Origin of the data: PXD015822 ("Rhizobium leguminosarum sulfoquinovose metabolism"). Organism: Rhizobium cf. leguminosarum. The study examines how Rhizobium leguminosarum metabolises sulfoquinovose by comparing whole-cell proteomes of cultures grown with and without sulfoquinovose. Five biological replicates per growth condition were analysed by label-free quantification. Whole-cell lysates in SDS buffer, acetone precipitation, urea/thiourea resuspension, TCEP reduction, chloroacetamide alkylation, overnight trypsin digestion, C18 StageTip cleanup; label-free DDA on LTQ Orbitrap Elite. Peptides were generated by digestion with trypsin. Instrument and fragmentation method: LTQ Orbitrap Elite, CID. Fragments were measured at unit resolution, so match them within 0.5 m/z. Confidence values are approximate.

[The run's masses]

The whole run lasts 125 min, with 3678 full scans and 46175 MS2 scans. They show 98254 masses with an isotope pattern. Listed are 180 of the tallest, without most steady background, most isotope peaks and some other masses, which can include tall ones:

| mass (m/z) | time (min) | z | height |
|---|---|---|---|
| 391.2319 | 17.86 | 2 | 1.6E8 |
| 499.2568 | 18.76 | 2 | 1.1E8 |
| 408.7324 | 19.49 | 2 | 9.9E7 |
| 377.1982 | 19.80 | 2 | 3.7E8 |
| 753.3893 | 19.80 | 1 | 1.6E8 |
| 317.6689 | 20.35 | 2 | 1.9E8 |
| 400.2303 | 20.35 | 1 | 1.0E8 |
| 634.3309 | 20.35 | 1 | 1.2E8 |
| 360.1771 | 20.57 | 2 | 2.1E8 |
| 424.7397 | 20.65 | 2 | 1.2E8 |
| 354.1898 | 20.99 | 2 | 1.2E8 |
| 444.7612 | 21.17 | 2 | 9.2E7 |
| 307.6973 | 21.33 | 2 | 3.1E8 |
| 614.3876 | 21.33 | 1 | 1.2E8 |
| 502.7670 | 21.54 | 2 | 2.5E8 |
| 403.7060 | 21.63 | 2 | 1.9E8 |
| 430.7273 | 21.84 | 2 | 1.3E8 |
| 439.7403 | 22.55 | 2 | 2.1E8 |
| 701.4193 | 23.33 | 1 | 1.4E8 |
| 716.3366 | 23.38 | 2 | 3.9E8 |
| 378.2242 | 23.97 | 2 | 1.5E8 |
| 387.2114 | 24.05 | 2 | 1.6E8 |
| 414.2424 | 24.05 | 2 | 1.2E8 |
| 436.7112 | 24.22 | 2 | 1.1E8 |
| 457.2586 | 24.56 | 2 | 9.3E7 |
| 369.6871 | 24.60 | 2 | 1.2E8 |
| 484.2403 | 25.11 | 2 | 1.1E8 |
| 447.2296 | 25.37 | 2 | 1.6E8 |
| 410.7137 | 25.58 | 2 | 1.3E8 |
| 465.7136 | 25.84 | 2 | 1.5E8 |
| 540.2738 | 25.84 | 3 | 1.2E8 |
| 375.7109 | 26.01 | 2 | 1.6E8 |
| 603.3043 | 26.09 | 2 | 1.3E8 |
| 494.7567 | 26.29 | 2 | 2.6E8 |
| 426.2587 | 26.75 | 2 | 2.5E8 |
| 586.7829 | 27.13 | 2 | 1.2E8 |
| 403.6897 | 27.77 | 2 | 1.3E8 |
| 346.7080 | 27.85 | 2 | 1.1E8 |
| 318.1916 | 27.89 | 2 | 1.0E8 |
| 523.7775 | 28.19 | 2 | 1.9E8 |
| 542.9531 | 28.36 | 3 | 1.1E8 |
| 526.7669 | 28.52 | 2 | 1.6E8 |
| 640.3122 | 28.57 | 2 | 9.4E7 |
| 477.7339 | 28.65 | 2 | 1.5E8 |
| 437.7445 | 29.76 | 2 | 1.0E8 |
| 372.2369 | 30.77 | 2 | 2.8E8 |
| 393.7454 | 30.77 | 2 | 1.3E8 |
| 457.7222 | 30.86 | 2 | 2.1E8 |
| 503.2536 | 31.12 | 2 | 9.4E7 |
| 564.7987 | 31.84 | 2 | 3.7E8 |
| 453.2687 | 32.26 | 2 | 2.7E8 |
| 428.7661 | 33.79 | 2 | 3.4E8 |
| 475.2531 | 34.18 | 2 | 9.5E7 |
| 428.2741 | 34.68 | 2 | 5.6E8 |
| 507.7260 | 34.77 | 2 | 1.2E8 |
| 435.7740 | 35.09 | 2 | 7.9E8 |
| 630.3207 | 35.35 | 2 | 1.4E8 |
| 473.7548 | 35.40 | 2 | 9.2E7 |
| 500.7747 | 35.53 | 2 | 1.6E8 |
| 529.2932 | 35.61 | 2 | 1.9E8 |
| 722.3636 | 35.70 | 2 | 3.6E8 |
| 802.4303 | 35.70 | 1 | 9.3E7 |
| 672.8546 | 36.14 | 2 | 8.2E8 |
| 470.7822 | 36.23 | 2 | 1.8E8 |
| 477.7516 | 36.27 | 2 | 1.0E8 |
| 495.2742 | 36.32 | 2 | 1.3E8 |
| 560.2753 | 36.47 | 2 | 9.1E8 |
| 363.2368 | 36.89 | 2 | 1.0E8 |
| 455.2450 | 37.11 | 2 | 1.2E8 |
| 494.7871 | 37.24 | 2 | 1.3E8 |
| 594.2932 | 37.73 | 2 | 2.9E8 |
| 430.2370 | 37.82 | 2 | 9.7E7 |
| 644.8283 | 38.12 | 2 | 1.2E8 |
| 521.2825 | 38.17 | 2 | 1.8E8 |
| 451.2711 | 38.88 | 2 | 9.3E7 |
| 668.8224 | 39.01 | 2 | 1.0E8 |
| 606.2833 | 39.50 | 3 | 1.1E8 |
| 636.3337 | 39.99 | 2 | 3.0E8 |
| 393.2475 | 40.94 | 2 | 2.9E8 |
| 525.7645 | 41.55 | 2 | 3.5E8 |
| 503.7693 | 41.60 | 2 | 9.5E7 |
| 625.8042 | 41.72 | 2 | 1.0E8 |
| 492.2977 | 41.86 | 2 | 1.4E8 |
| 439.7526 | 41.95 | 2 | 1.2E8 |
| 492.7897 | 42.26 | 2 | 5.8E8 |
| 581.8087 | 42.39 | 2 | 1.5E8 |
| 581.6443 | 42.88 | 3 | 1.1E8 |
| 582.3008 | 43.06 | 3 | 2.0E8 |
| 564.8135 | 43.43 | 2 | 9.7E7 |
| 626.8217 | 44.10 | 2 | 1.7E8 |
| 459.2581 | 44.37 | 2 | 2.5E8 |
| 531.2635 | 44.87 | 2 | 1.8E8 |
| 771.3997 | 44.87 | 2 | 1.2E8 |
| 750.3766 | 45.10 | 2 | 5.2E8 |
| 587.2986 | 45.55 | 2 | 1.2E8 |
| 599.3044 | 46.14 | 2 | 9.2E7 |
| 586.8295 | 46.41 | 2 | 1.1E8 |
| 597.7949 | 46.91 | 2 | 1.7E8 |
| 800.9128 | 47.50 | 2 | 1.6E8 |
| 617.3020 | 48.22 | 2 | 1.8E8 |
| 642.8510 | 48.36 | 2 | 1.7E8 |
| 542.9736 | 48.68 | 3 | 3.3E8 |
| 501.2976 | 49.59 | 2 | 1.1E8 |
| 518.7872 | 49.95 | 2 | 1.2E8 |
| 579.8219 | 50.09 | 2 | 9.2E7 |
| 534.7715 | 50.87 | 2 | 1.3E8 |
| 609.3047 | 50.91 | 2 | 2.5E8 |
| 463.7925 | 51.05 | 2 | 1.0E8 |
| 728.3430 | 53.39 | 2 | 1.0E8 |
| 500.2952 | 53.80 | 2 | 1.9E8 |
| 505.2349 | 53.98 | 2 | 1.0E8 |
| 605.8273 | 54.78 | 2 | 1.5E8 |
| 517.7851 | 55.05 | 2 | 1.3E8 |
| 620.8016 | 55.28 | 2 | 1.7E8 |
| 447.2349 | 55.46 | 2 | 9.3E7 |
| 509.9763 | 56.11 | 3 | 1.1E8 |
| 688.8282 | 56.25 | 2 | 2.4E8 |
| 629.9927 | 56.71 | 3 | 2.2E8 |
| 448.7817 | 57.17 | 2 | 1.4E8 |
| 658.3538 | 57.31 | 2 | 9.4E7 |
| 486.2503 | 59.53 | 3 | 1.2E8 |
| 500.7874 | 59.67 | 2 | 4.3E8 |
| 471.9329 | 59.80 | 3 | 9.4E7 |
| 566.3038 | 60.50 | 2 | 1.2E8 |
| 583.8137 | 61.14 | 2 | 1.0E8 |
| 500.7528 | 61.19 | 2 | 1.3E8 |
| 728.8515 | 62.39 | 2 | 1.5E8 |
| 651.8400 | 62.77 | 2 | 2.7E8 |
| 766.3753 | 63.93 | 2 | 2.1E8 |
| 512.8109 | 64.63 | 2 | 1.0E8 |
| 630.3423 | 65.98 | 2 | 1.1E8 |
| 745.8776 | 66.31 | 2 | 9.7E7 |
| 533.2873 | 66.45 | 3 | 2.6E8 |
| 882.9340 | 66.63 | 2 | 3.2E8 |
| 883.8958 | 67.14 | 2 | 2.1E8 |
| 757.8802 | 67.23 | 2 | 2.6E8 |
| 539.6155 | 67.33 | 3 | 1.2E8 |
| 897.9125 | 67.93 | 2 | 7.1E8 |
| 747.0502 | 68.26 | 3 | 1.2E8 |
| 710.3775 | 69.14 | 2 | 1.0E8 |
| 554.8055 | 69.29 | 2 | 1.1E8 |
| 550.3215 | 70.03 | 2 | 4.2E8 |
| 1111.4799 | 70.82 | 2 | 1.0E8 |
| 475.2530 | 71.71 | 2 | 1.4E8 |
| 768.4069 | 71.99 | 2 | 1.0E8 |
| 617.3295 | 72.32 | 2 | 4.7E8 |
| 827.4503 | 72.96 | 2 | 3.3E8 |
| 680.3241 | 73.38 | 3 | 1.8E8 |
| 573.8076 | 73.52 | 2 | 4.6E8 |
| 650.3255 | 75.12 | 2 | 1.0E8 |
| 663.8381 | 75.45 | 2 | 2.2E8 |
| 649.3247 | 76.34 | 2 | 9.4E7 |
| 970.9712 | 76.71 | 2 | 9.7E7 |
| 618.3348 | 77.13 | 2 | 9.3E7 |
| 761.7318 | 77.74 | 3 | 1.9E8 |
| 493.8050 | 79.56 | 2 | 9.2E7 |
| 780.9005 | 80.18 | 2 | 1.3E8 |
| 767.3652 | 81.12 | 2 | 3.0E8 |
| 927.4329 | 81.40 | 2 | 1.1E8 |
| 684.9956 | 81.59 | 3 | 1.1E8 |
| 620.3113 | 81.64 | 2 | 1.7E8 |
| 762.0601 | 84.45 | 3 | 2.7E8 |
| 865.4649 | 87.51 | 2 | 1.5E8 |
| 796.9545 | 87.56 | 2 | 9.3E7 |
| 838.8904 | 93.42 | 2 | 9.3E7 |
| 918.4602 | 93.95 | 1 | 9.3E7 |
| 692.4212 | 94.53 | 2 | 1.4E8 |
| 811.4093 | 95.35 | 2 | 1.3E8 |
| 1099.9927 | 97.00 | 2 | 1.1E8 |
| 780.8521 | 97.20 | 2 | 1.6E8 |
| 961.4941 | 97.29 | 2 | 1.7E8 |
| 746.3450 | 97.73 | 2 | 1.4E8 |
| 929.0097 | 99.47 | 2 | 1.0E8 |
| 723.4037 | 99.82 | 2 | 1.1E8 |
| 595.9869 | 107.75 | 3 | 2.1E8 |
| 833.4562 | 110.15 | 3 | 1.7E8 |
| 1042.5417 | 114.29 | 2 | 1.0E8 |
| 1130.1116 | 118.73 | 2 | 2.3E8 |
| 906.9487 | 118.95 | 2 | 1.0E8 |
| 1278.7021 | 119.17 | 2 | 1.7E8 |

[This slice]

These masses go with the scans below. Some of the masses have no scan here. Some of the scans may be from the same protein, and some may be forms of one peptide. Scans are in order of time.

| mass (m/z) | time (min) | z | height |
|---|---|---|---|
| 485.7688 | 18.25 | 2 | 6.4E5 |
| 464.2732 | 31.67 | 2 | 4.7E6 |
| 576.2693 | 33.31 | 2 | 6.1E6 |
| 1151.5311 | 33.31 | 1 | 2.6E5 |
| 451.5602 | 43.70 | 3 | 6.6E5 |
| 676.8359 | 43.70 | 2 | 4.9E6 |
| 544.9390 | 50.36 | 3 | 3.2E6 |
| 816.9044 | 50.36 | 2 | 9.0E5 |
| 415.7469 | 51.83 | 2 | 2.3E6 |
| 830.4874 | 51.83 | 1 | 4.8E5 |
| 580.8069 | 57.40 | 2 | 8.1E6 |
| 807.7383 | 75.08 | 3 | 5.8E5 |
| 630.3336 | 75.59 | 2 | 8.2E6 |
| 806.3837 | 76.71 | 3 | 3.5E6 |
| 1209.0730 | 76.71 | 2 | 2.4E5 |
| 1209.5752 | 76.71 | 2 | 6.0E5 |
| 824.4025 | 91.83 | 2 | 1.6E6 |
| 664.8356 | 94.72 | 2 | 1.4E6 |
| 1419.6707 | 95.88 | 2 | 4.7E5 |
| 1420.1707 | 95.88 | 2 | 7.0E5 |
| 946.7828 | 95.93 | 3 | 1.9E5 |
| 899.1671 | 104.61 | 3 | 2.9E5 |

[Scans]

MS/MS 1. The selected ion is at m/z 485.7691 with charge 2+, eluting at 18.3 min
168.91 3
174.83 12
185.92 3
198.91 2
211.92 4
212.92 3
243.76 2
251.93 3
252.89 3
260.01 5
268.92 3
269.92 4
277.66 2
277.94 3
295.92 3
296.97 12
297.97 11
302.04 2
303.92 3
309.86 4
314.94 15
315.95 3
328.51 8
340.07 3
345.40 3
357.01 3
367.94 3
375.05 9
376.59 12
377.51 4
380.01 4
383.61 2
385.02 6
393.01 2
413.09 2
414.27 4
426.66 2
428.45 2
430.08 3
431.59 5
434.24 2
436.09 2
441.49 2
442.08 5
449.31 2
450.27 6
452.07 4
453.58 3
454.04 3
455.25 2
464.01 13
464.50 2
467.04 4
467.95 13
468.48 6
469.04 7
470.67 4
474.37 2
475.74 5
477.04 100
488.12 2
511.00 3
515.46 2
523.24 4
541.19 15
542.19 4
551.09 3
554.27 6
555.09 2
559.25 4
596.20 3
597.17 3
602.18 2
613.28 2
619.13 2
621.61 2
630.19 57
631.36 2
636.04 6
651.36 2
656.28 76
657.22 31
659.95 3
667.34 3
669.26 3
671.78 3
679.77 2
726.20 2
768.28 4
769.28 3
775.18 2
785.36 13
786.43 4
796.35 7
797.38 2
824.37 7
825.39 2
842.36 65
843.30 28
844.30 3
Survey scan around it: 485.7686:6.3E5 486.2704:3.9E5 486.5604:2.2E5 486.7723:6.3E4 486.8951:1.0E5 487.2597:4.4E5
Interpretation: KGEPALAER - almost certain, 99%
Protein: Carbamoyl phosphate synthase small chain (carA, A0A7Y2R697, Rhizobium laguerreae)
Annotation:
b3-H2O: 296.97
b3: 314.94
y6++: 328.51
y3: 375.05
p-H2O++: 477.04
y5-H2O: 541.19
y5: 559.25
b6: 596.20
y6: 656.28
y6 iso1: 657.22
b7: 667.34
y7: 785.36
y7 iso1: 786.43
b8: 796.35
b8 iso1: 797.38
y8-H2O: 824.37
y8: 842.36
y8 iso1: 843.30

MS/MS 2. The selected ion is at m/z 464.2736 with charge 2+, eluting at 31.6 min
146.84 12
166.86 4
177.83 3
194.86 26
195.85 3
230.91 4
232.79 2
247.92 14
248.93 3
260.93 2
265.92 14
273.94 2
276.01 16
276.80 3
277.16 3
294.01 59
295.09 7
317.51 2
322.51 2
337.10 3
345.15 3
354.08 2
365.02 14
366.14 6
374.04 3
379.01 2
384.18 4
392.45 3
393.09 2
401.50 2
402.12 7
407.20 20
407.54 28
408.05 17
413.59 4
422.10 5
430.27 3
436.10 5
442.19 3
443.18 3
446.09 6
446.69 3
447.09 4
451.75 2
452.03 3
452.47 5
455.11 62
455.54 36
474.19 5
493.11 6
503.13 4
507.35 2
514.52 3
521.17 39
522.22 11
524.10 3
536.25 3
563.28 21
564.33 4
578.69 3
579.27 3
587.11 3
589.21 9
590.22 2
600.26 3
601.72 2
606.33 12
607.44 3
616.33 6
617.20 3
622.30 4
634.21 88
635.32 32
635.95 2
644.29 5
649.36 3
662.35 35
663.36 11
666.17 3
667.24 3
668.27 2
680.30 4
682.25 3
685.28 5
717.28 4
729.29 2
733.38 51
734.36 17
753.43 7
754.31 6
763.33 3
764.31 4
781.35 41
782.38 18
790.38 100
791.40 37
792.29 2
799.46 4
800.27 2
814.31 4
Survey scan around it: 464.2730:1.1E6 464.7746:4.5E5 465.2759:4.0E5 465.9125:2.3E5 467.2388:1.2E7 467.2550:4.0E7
Interpretation: HGAVGVIFK - almost certain, 99%
Protein: Carbamoyl phosphate synthase small chain (carA, A0A7Y2R697, Rhizobium laguerreae)
Annotation:
b2: 194.86
b3-H2O: 247.92
b3: 265.92
y2-H2O: 276.01
y2: 294.01
b4: 365.02
y3: 407.20
b5: 422.10
p-H2O++: 455.11
b6-H2O: 503.13
b6: 521.17
b6 iso1: 522.22
y5: 563.28
y5 iso1: 564.33
b7-H2O: 616.33
b7-H2O iso1: 617.20
b7: 634.21
b7 iso1: 635.32
y6: 662.35
y6 iso1: 663.36
y7: 733.38
y7 iso1: 734.36
b8-H2O: 763.33
b8: 781.35
b8 iso1: 782.38
y8: 790.38
y8 iso1: 791.40

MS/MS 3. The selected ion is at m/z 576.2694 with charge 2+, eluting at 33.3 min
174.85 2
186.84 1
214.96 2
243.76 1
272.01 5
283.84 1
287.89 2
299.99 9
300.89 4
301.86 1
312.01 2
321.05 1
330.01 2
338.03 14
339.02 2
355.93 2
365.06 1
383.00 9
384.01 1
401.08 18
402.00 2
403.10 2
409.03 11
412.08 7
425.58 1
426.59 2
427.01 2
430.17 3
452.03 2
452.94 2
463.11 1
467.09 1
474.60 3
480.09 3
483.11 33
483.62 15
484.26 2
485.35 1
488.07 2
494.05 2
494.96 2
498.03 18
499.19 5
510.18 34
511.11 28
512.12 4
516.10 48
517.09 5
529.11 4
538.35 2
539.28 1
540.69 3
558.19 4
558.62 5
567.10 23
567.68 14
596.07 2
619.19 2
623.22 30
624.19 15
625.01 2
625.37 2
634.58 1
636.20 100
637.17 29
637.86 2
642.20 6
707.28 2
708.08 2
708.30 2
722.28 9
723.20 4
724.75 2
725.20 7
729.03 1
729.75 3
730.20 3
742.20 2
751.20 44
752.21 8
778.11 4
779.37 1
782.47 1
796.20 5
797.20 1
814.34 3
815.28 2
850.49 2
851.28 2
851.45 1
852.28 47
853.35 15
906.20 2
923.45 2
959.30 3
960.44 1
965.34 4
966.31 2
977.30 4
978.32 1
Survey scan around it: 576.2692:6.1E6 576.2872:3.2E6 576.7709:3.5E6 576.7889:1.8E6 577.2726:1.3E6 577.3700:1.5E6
Interpretation: ADITDPSNYR - almost certain, 99%
Protein: Carbamoyl phosphate synthase small chain (carA, A0A7Y2R697, Rhizobium laguerreae)
Annotation:
a3: 272.01
b3: 299.99
y2: 338.03
b4-H2O: 383.00
b4-H2O iso1: 384.01
b4: 401.08
b4 iso1: 402.00
y8++: 483.11
b5-H2O: 498.03
b5-H2O iso1: 499.19
b5: 516.10
b5 iso1: 517.09
y9++: 540.69
p-H2O++: 567.10
y5: 636.20
y5 iso1: 637.17
y6: 751.20
y6 iso1: 752.21
b8-H2O: 796.20
b8: 814.34
b8 iso1: 815.28
y7: 852.28
y7 iso1: 853.35
b9-H2O: 959.30
b9-H2O iso1: 960.44
y8: 965.34
y8 iso1: 966.31
b9: 977.30
b9 iso1: 978.32

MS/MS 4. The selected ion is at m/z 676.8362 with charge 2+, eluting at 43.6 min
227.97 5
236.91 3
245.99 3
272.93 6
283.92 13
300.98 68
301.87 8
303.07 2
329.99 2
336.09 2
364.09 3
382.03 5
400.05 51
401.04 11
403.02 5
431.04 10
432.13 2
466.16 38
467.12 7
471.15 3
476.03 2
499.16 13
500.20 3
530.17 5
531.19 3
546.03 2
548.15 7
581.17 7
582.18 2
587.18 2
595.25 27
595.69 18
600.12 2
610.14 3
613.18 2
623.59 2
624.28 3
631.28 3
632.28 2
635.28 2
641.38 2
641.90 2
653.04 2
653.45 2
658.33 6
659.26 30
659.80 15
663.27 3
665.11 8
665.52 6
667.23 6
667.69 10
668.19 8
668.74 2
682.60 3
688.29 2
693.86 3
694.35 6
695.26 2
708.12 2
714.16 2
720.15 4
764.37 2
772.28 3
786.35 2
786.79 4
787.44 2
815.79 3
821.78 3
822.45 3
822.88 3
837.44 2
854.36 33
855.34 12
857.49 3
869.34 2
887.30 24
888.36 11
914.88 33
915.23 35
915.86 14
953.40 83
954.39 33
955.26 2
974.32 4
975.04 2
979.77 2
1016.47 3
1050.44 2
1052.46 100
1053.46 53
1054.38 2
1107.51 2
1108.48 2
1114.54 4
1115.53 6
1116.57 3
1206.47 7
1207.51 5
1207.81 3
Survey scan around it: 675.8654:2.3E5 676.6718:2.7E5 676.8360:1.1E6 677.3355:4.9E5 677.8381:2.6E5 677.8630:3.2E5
Interpretation: YHVVC[Carbamidomethyl]LDYGVK - almost certain, 99%
Protein: Carbamoyl phosphate synthase small chain (carA, A0A7Y2R697, Rhizobium laguerreae)
Annotation:
b2: 300.98
y3: 303.07
b3-H2O: 382.03
b3: 400.05
b3 iso1: 401.04
y4: 466.16
y4 iso1: 467.12
a4: 471.15
b4: 499.16
b4 iso1: 500.20
y5: 581.17
y5 iso1: 582.18
y10++: 595.25
b5: 659.26
p-H2O++: 667.69
y6: 694.35
y6 iso1: 695.26
b6: 772.28
y7: 854.36
y7 iso1: 855.34
b7-H2O: 869.34
b7: 887.30
b7 iso1: 888.36
y8: 953.40
y8 iso1: 954.39
b8: 1050.44
y9: 1052.46
y9 iso1: 1053.46
b10: 1206.47
b10 iso1: 1207.51

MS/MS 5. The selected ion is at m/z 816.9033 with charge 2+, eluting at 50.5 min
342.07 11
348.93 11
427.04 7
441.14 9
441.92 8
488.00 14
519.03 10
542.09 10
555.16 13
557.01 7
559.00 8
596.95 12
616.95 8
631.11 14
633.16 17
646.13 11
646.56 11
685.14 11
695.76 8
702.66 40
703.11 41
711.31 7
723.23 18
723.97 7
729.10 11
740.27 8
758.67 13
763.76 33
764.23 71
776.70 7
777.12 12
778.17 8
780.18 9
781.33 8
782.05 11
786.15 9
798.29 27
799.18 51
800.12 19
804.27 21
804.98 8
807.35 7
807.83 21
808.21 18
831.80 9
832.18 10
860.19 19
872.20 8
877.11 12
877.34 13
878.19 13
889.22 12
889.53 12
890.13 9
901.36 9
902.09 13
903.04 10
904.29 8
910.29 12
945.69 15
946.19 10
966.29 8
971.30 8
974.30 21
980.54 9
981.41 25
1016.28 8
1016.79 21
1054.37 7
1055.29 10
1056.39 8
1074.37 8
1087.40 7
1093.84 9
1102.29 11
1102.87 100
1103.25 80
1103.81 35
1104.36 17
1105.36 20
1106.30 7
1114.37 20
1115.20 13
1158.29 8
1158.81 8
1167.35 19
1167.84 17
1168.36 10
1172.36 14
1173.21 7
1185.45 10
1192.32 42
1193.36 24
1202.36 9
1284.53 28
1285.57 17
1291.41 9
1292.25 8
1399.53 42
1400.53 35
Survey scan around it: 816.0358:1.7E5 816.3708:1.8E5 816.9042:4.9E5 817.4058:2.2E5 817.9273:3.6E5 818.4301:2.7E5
Interpretation: VEIVSMNHGFAVDSK - almost certain, 99%
Protein: Carbamoyl phosphate synthase small chain (carA, A0A7Y2R697, Rhizobium laguerreae)
Annotation:
b3: 342.07
y3: 348.93
b4: 441.14
y5: 519.03
y12++: 646.13
y13++: 703.11
y7: 723.23
p-H2O++: 807.83
y8: 860.19
b8: 910.29
y9: 974.30
y10-H2O: 1087.40
y10: 1105.36
y10 iso1: 1106.30
b10: 1114.37
b10 iso1: 1115.20
b11-H2O: 1167.35
b11: 1185.45
y11: 1192.32
y11 iso1: 1193.36
b12: 1284.53
b12 iso1: 1285.57
y12: 1291.41
y12 iso1: 1292.25
b13: 1399.53
b13 iso1: 1400.53

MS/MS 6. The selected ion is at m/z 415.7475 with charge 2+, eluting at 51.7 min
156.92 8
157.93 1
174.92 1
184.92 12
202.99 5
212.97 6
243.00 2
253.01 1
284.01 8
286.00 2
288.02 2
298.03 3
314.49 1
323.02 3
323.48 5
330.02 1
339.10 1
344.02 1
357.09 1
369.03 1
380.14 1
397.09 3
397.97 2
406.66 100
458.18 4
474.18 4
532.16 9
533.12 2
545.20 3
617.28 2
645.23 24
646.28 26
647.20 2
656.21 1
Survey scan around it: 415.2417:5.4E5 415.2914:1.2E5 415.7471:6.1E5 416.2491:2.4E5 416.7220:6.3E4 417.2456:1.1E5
Interpretation: ALTAWIR - almost certain, 99%
Protein: Carbamoyl phosphate synthase small chain (carA, A0A7Y2R697, Rhizobium laguerreae)
Annotation:
a2 or y1-H2O: 156.92
b2: 184.92
y2: 288.02
y5++: 323.48
p-H2O++: 406.66
y3: 474.18
y4: 545.20
y5: 646.28
y5 iso1: 647.20

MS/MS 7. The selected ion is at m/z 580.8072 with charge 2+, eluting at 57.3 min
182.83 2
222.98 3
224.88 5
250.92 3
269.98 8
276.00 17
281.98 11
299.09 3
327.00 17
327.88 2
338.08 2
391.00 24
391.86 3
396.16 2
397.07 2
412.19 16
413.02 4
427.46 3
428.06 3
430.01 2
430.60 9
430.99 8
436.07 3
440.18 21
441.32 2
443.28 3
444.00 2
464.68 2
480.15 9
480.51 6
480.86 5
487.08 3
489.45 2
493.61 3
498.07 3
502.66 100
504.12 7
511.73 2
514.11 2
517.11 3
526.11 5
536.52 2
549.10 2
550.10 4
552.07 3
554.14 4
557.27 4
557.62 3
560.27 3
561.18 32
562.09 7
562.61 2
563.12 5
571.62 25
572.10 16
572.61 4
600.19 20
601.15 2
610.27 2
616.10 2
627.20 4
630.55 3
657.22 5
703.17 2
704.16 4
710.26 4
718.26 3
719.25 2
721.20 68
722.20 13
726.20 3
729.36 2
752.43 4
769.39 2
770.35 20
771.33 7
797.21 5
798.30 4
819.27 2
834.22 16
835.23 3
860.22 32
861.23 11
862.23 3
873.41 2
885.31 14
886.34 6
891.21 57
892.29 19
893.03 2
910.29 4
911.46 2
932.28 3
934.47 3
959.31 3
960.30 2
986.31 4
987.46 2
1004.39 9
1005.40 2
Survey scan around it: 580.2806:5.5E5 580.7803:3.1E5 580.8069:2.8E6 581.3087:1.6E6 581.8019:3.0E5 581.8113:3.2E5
Interpretation: GVIGLC[Carbamidomethyl]GIDTR - almost certain, 99%
Protein: Carbamoyl phosphate synthase small chain (carA, A0A7Y2R697, Rhizobium laguerreae)
Annotation:
b3: 269.98
y2: 276.00
a4: 299.09
b4: 327.00
y3: 391.00
y3 iso1: 391.86
a5: 412.19
b5: 440.18
b5 iso1: 441.32
y4-NH3: 487.08
y9++: 502.66
y4: 504.12
y5: 561.18
y5 iso1: 562.09
p-H2O++: 571.62
b6: 600.19
b6 iso1: 601.15
b7: 657.22
y6-NH3: 704.16
y6: 721.20
y6 iso1: 722.20
b8: 770.35
b8 iso1: 771.33
y7: 834.22
y7 iso1: 835.23
b9: 885.31
b9 iso1: 886.34
y8: 891.21
y8 iso1: 892.29
y9: 1004.39
y9 iso1: 1005.40

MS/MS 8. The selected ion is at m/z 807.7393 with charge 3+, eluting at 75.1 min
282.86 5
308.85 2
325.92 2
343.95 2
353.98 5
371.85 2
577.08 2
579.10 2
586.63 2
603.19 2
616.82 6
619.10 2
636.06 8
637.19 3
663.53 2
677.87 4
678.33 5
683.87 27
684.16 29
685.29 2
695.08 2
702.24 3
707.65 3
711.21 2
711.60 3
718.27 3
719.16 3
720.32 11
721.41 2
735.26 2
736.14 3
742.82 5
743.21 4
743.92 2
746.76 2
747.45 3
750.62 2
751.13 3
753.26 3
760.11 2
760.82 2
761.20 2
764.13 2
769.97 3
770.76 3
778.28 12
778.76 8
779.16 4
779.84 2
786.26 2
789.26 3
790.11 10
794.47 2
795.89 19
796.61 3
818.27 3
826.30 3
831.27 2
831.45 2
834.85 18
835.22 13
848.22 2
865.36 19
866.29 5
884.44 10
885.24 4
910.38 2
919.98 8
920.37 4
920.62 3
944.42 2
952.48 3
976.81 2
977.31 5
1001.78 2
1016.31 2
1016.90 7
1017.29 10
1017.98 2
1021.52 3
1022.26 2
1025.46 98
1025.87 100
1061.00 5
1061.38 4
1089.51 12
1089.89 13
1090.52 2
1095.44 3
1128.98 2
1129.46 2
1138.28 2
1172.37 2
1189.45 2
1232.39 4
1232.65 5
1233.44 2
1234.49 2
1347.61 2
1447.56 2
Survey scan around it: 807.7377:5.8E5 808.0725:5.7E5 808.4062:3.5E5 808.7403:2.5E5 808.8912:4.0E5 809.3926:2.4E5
Interpretation: ENGAPNAVIAHDPNGVFDIETLK - almost certain, 99%
Protein: Carbamoyl phosphate synthase small chain (carA, A0A7Y2R697, Rhizobium laguerreae)
Annotation:
y11++: 616.82
y19+++: 684.16
y6: 718.27
b15-H2O++: 720.32
b8-H2O: 735.26
y13++: 742.82
b8: 753.26
y14++: 778.28
y15++: 834.85
y7: 865.36
y16++: 884.44
y17++: 919.98
y18++: 977.31
y9: 1021.52
y19++: 1025.87
y20++: 1061.00
y21++: 1089.89
y11: 1232.65
y12: 1347.61

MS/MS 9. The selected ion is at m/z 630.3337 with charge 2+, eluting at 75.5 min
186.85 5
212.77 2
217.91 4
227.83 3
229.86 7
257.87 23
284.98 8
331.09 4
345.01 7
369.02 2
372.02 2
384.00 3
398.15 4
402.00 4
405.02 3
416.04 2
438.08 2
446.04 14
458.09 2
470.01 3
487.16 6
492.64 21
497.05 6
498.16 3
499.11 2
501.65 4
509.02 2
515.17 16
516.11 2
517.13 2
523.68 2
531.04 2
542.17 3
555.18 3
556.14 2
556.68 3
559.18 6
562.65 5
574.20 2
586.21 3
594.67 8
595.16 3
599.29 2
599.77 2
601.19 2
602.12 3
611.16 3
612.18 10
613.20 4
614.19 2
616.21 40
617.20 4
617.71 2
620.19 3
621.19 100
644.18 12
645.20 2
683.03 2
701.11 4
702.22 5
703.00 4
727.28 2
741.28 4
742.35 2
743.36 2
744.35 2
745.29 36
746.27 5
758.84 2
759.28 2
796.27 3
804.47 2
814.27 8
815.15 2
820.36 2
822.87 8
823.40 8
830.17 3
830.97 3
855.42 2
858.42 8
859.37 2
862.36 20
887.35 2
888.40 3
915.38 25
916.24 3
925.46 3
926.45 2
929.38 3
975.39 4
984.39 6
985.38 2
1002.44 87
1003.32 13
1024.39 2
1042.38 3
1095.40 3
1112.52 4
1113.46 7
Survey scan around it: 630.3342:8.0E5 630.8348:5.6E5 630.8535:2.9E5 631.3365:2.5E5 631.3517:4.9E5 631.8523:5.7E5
Interpretation: AWSGLEGLDLAK - almost certain, 99%
Protein: Carbamoyl phosphate synthase small chain (carA, A0A7Y2R697, Rhizobium laguerreae)
Annotation:
b2: 257.87
y3: 331.09
b3: 345.01
b4-H2O: 384.00
b4: 402.00
y4: 446.04
a5: 487.16
y10-H2O++: 492.64
b5-H2O: 497.05
b5: 515.17
b5 iso1: 516.11
y5-NH3: 542.17
y5: 559.18
y11++: 594.67
y6-NH3: 599.29
y6: 616.21
y6 iso1: 617.20
p-H2O++: 621.19
b6: 644.18
b6 iso1: 645.20
b7: 701.11
y7: 745.29
y7 iso1: 746.27
b8-H2O: 796.27
b8: 814.27
b8 iso1: 815.15
y8: 858.42
y8 iso1: 859.37
y9: 915.38
y9 iso1: 916.24
b9: 929.38
y10-H2O: 984.39
y10: 1002.44
y10 iso1: 1003.32
b10-H2O: 1024.39
b10: 1042.38
b11-H2O: 1095.40
b11: 1113.46

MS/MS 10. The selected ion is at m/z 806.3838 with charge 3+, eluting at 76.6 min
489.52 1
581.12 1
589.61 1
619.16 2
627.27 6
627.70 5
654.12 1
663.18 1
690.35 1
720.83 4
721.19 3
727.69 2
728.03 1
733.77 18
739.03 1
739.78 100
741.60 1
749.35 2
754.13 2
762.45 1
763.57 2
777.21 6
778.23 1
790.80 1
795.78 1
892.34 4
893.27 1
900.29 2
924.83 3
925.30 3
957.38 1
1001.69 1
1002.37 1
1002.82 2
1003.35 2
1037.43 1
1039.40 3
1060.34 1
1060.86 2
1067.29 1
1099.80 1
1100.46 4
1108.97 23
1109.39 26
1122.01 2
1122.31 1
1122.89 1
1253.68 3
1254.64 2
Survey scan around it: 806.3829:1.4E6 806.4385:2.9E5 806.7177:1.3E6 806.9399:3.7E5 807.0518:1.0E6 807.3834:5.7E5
Interpretation: SLPDGVEETHISLFDGTNC[Carbamidomethyl]GLR - almost certain, 99%
Protein: Carbamoyl phosphate synthase small chain (carA, A0A7Y2R697, Rhizobium laguerreae)
Annotation:
y5: 619.16
y20-H2O+++: 733.77
y20+++: 739.78
y7: 777.21
y7 iso1: 778.23
y8: 892.34
y8 iso1: 893.27
y16++: 925.30
y18++: 1003.35
y9: 1039.40
y20++: 1109.39

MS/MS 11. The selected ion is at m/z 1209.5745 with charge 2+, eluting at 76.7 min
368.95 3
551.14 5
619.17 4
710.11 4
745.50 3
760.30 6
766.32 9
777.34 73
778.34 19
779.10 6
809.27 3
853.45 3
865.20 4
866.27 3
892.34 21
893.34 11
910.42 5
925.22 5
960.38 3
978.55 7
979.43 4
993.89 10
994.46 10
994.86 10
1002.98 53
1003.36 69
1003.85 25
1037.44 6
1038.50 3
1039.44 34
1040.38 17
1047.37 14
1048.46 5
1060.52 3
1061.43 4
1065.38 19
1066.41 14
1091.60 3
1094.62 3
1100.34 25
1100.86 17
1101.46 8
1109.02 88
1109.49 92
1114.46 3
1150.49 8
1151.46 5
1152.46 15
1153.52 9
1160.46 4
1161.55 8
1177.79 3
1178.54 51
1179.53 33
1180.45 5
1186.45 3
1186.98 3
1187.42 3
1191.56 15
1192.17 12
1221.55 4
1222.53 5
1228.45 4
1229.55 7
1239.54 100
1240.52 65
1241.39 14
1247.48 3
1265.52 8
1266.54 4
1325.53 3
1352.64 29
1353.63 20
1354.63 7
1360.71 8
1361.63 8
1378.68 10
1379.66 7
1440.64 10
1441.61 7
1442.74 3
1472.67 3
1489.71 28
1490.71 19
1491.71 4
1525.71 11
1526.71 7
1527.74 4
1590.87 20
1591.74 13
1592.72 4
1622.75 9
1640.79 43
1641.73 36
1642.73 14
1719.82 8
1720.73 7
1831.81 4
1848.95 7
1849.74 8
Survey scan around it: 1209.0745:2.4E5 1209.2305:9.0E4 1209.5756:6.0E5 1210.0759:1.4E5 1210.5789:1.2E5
Interpretation: SLPDGVEETHISLFDGTNC[Carbamidomethyl]GLR at M+1 - almost certain, 99%
Protein: Carbamoyl phosphate synthase small chain (carA, A0A7Y2R697, Rhizobium laguerreae)
Annotation:
y5: 619.17
y13++: 745.50
y7-NH3: 760.30
y7: 777.34
y7 iso1: 778.34
b8-H2O: 809.27
y8: 892.34
y8 iso1: 893.34
b9-H2O: 910.42
y18-H2O++: 993.89
y18++: 1003.36
a10: 1037.44
y9: 1039.44
y9 iso1: 1040.38
b10-H2O: 1047.37
y19++: 1060.52
b10: 1065.38
b10 iso1: 1066.41
y20++: 1109.49
y10: 1152.46
y10 iso1: 1153.52
b11-H2O: 1160.46
b11: 1178.54
b11 iso1: 1179.53
y11-H2O: 1221.55
y11-NH3: 1222.53
y11: 1239.54
y11 iso1: 1240.52
b12-H2O: 1247.48
b12: 1265.52
b12 iso1: 1266.54
y12: 1352.64
y12 iso1: 1353.63
b13-H2O: 1360.71
b13: 1378.68
b13 iso1: 1379.66
y13-NH3: 1472.67
y13: 1489.71
y13 iso1: 1490.71
b14: 1525.71
b14 iso1: 1526.71
y14: 1590.87
y14 iso1: 1591.74
b15-H2O: 1622.75
b15: 1640.79
b15 iso1: 1641.73
y15: 1719.82
y15 iso1: 1720.73
y16-NH3: 1831.81
y16: 1848.95

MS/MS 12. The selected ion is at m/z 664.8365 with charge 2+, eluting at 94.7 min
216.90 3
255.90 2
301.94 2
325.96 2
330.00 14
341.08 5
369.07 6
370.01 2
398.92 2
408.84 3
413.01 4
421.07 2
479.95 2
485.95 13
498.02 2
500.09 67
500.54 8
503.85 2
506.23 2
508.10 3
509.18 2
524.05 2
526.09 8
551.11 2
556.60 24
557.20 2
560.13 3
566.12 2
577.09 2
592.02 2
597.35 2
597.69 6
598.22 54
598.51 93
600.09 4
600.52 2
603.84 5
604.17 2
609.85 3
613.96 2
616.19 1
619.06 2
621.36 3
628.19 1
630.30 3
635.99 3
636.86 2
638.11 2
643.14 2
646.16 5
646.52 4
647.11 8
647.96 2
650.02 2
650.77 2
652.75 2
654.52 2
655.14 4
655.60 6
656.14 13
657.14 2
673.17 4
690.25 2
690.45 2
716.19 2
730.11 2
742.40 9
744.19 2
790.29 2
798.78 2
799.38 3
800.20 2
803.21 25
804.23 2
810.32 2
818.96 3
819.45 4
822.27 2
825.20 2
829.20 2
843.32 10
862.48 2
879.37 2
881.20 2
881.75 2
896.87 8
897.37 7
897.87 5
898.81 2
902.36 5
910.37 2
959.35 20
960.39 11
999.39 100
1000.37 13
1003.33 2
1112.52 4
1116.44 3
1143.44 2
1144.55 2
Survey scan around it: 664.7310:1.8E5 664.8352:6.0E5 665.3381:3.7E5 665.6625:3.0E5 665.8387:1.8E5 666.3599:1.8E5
Interpretation: TDIPVFGIC[Carbamidomethyl]LGH - almost certain, 99%
Protein: Carbamoyl phosphate synthase small chain (carA, A0A7Y2R697, Rhizobium laguerreae)
Annotation:
b2: 216.90
b3: 330.00
y4: 485.95
y9++: 500.09
b5-H2O: 508.10
b5: 526.09
y10++: 556.60
b6-H2O: 655.14
y6: 656.14
y6 iso1: 657.14
b6: 673.17
y7: 803.21
y7 iso1: 804.23
b8: 843.32
y8: 902.36
y9: 999.39
y9 iso1: 1000.37
y10: 1112.52
b10: 1116.44

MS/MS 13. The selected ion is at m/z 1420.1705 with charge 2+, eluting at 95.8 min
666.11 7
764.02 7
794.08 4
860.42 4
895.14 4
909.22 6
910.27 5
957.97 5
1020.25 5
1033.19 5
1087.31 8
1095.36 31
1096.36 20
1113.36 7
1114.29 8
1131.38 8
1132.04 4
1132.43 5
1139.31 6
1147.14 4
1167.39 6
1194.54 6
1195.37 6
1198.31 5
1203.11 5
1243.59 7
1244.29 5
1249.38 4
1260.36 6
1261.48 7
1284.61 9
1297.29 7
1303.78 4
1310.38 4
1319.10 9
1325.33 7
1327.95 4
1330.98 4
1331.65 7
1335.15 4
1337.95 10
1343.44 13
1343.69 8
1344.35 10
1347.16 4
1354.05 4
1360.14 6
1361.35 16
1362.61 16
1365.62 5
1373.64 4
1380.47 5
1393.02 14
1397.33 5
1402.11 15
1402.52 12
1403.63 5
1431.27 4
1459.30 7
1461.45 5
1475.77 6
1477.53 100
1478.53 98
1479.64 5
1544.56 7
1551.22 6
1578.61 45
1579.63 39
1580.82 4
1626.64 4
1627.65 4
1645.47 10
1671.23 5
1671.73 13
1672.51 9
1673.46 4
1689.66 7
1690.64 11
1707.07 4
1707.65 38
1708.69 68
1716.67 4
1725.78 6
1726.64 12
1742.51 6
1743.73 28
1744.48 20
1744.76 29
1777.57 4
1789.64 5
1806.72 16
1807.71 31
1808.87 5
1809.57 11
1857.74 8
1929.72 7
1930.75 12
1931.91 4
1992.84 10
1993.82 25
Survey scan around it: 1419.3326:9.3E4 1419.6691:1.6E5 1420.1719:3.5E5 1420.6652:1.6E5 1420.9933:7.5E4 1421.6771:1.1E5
Interpretation: IASSGQSSQWVETPWVWNEGYGELK at M+1 - about even, 50%; IASSGQSSQWVETPWVWN[Deamidated]EGYGELK - less likely, 15%; IASSGQ[Deamidated]SSQWVETPWVWNEGYGELK - less likely, 10%; IASSGQSSQ[Deamidated]WVETPWVWNEGYGELK - less likely, 10%
The extra dalton could be deamidation or an isotope peak.
Protein: Carbamoyl phosphate synthase small chain (carA, A0A7Y2R697, Rhizobium laguerreae)
Annotation (first sequence):
y6: 666.11
y8: 909.22
y9: 1095.36
y9 iso1: 1096.36
b11-H2O: 1113.36
b11-NH3: 1114.29
b11: 1131.38
y10: 1194.54
b12: 1260.36
b13-H2O: 1343.44
y11-H2O: 1362.61
y11: 1380.47
y12: 1477.53
y12 iso1: 1478.53
y13: 1578.61
y13 iso1: 1579.63
b15-H2O: 1626.64
y14-H2O: 1689.66
y14-NH3: 1690.64
y14: 1707.65
b16-H2O: 1725.78
b16-NH3: 1726.64
b16: 1743.73
y15-NH3: 1789.64
y15: 1806.72
b17: 1929.72
y16: 1992.84

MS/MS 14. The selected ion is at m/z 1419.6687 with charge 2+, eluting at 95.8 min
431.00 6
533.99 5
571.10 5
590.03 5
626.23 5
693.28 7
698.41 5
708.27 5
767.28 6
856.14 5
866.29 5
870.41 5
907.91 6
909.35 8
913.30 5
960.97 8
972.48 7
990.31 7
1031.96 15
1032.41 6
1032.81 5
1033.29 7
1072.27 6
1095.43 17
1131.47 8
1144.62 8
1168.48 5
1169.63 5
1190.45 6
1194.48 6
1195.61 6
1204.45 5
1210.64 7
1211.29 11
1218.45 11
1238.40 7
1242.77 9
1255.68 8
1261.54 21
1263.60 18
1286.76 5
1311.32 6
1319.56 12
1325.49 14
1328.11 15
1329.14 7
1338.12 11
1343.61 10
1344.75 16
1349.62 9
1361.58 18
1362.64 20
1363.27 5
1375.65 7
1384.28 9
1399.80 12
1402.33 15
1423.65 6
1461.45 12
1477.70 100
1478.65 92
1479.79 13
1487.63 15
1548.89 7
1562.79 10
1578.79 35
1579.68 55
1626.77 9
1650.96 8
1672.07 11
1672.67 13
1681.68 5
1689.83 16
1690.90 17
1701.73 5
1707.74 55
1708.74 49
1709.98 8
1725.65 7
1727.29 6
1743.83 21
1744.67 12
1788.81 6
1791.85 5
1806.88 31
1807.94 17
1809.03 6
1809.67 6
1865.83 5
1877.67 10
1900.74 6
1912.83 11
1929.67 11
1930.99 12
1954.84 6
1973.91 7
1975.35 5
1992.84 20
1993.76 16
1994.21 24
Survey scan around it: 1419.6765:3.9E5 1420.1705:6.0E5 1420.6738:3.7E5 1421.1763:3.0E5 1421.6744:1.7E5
Interpretation: IASSGQSSQWVETPWVWNEGYGELK - highly likely, 90%
Protein: Carbamoyl phosphate synthase small chain (carA, A0A7Y2R697, Rhizobium laguerreae)
Annotation:
y8: 909.35
b10: 1032.41
y9: 1095.43
b11: 1131.47
y10: 1194.48
y23++: 1328.11
b13-H2O: 1343.61
b13: 1361.58
y11-H2O: 1362.64
y24++: 1363.27
y12: 1477.70
y12 iso1: 1478.65
y13: 1578.79
b15-H2O: 1626.77
y14-H2O: 1689.83
y14-H2O iso1: 1690.90
y14: 1707.74
y14 iso1: 1708.74
b16: 1743.83
b16 iso1: 1744.67
y15-H2O: 1788.81
y15: 1806.88
y15 iso1: 1807.94
b17-NH3: 1912.83
y16: 1992.84
y16 iso1: 1993.76

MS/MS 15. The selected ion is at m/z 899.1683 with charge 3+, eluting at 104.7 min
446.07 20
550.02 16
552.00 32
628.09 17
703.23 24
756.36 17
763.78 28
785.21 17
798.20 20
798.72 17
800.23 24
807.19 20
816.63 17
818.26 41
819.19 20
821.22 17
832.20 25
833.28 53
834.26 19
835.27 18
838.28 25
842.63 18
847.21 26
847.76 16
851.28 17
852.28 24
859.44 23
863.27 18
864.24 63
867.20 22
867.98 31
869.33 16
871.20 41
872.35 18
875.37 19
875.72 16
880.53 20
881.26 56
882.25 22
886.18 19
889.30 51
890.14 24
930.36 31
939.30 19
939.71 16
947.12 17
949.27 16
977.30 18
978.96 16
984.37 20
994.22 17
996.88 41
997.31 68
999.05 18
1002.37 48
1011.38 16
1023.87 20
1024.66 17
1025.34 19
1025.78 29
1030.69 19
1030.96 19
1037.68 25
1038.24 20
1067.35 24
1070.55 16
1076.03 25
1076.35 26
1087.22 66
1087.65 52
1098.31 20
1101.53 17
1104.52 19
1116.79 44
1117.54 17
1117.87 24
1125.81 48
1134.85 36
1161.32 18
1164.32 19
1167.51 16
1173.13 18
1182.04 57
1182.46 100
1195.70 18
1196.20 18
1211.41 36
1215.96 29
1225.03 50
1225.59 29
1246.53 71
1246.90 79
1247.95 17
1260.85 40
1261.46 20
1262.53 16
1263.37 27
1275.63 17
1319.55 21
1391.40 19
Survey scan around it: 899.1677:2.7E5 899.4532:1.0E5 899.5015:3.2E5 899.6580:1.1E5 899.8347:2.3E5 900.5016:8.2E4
Interpretation: TATAPWTIEKPTALLVLADGTVIEGK - almost certain, 99%
Protein: Carbamoyl phosphate synthase small chain (carA, A0A7Y2R697, Rhizobium laguerreae)
Annotation:
y4: 446.07
b6: 628.09
y7: 703.23
y8: 818.26
y8 iso1: 819.19
y9: 889.30
y9 iso1: 890.14
b18++: 939.71
y10-H2O or y19++: 984.37
b19++: 997.31
y10: 1002.37
b21++: 1076.03
y11: 1101.53
b22++: 1125.81
b23++: 1182.46
y23++: 1211.41
b24++: 1246.90

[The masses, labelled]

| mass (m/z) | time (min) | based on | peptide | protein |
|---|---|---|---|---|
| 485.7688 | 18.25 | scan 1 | KGEPALAER | carA |
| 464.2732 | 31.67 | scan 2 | HGAVGVIFK | carA |
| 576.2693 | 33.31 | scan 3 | ADITDPSNYR | carA |
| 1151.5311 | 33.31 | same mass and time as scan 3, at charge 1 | ADITDPSNYR | carA |
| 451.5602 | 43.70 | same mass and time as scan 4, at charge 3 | YHVVC[Carbamidomethyl]LDYGVK | carA |
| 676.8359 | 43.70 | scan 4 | YHVVC[Carbamidomethyl]LDYGVK | carA |
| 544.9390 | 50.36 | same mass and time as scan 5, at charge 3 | VEIVSMNHGFAVDSK | carA |
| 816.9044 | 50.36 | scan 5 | VEIVSMNHGFAVDSK | carA |
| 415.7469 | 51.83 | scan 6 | ALTAWIR | carA |
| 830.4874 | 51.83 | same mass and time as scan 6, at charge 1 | ALTAWIR | carA |
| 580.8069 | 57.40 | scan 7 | GVIGLC[Carbamidomethyl]GIDTR | carA |
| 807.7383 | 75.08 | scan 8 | ENGAPNAVIAHDPNGVFDIETLK | carA |
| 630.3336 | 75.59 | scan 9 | AWSGLEGLDLAK | carA |
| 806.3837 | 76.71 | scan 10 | SLPDGVEETHISLFDGTNC[Carbamidomethyl]GLR | carA |
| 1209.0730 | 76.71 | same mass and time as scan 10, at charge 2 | SLPDGVEETHISLFDGTNC[Carbamidomethyl]GLR | carA |
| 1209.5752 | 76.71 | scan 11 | SLPDGVEETHISLFDGTNC[Carbamidomethyl]GLR at M+1 | carA |
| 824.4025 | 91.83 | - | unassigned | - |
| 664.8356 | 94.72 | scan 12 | TDIPVFGIC[Carbamidomethyl]LGH | carA |
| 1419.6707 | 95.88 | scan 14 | IASSGQSSQWVETPWVWNEGYGELK | carA |
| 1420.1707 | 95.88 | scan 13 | IASSGQSSQWVETPWVWNEGYGELK at M+1 (uncertain) | carA |
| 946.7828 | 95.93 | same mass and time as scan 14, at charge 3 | IASSGQSSQWVETPWVWNEGYGELK | carA |
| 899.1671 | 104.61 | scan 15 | TATAPWTIEKPTALLVLADGTVIEGK | carA |

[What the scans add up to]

- Scans 1, 2, 3, 4, 5, 6, 7, 8, 9, 10, 11, 12, 13, 14 and 15: 13 peptides of Carbamoyl phosphate synthase small chain (carA, A0A7Y2R697, Rhizobium laguerreae). These scans cover residues 2-27, 88-106, 119-159, 164-200, 206-216, 276-287, 320-356 and 393-401 of its 401 residues.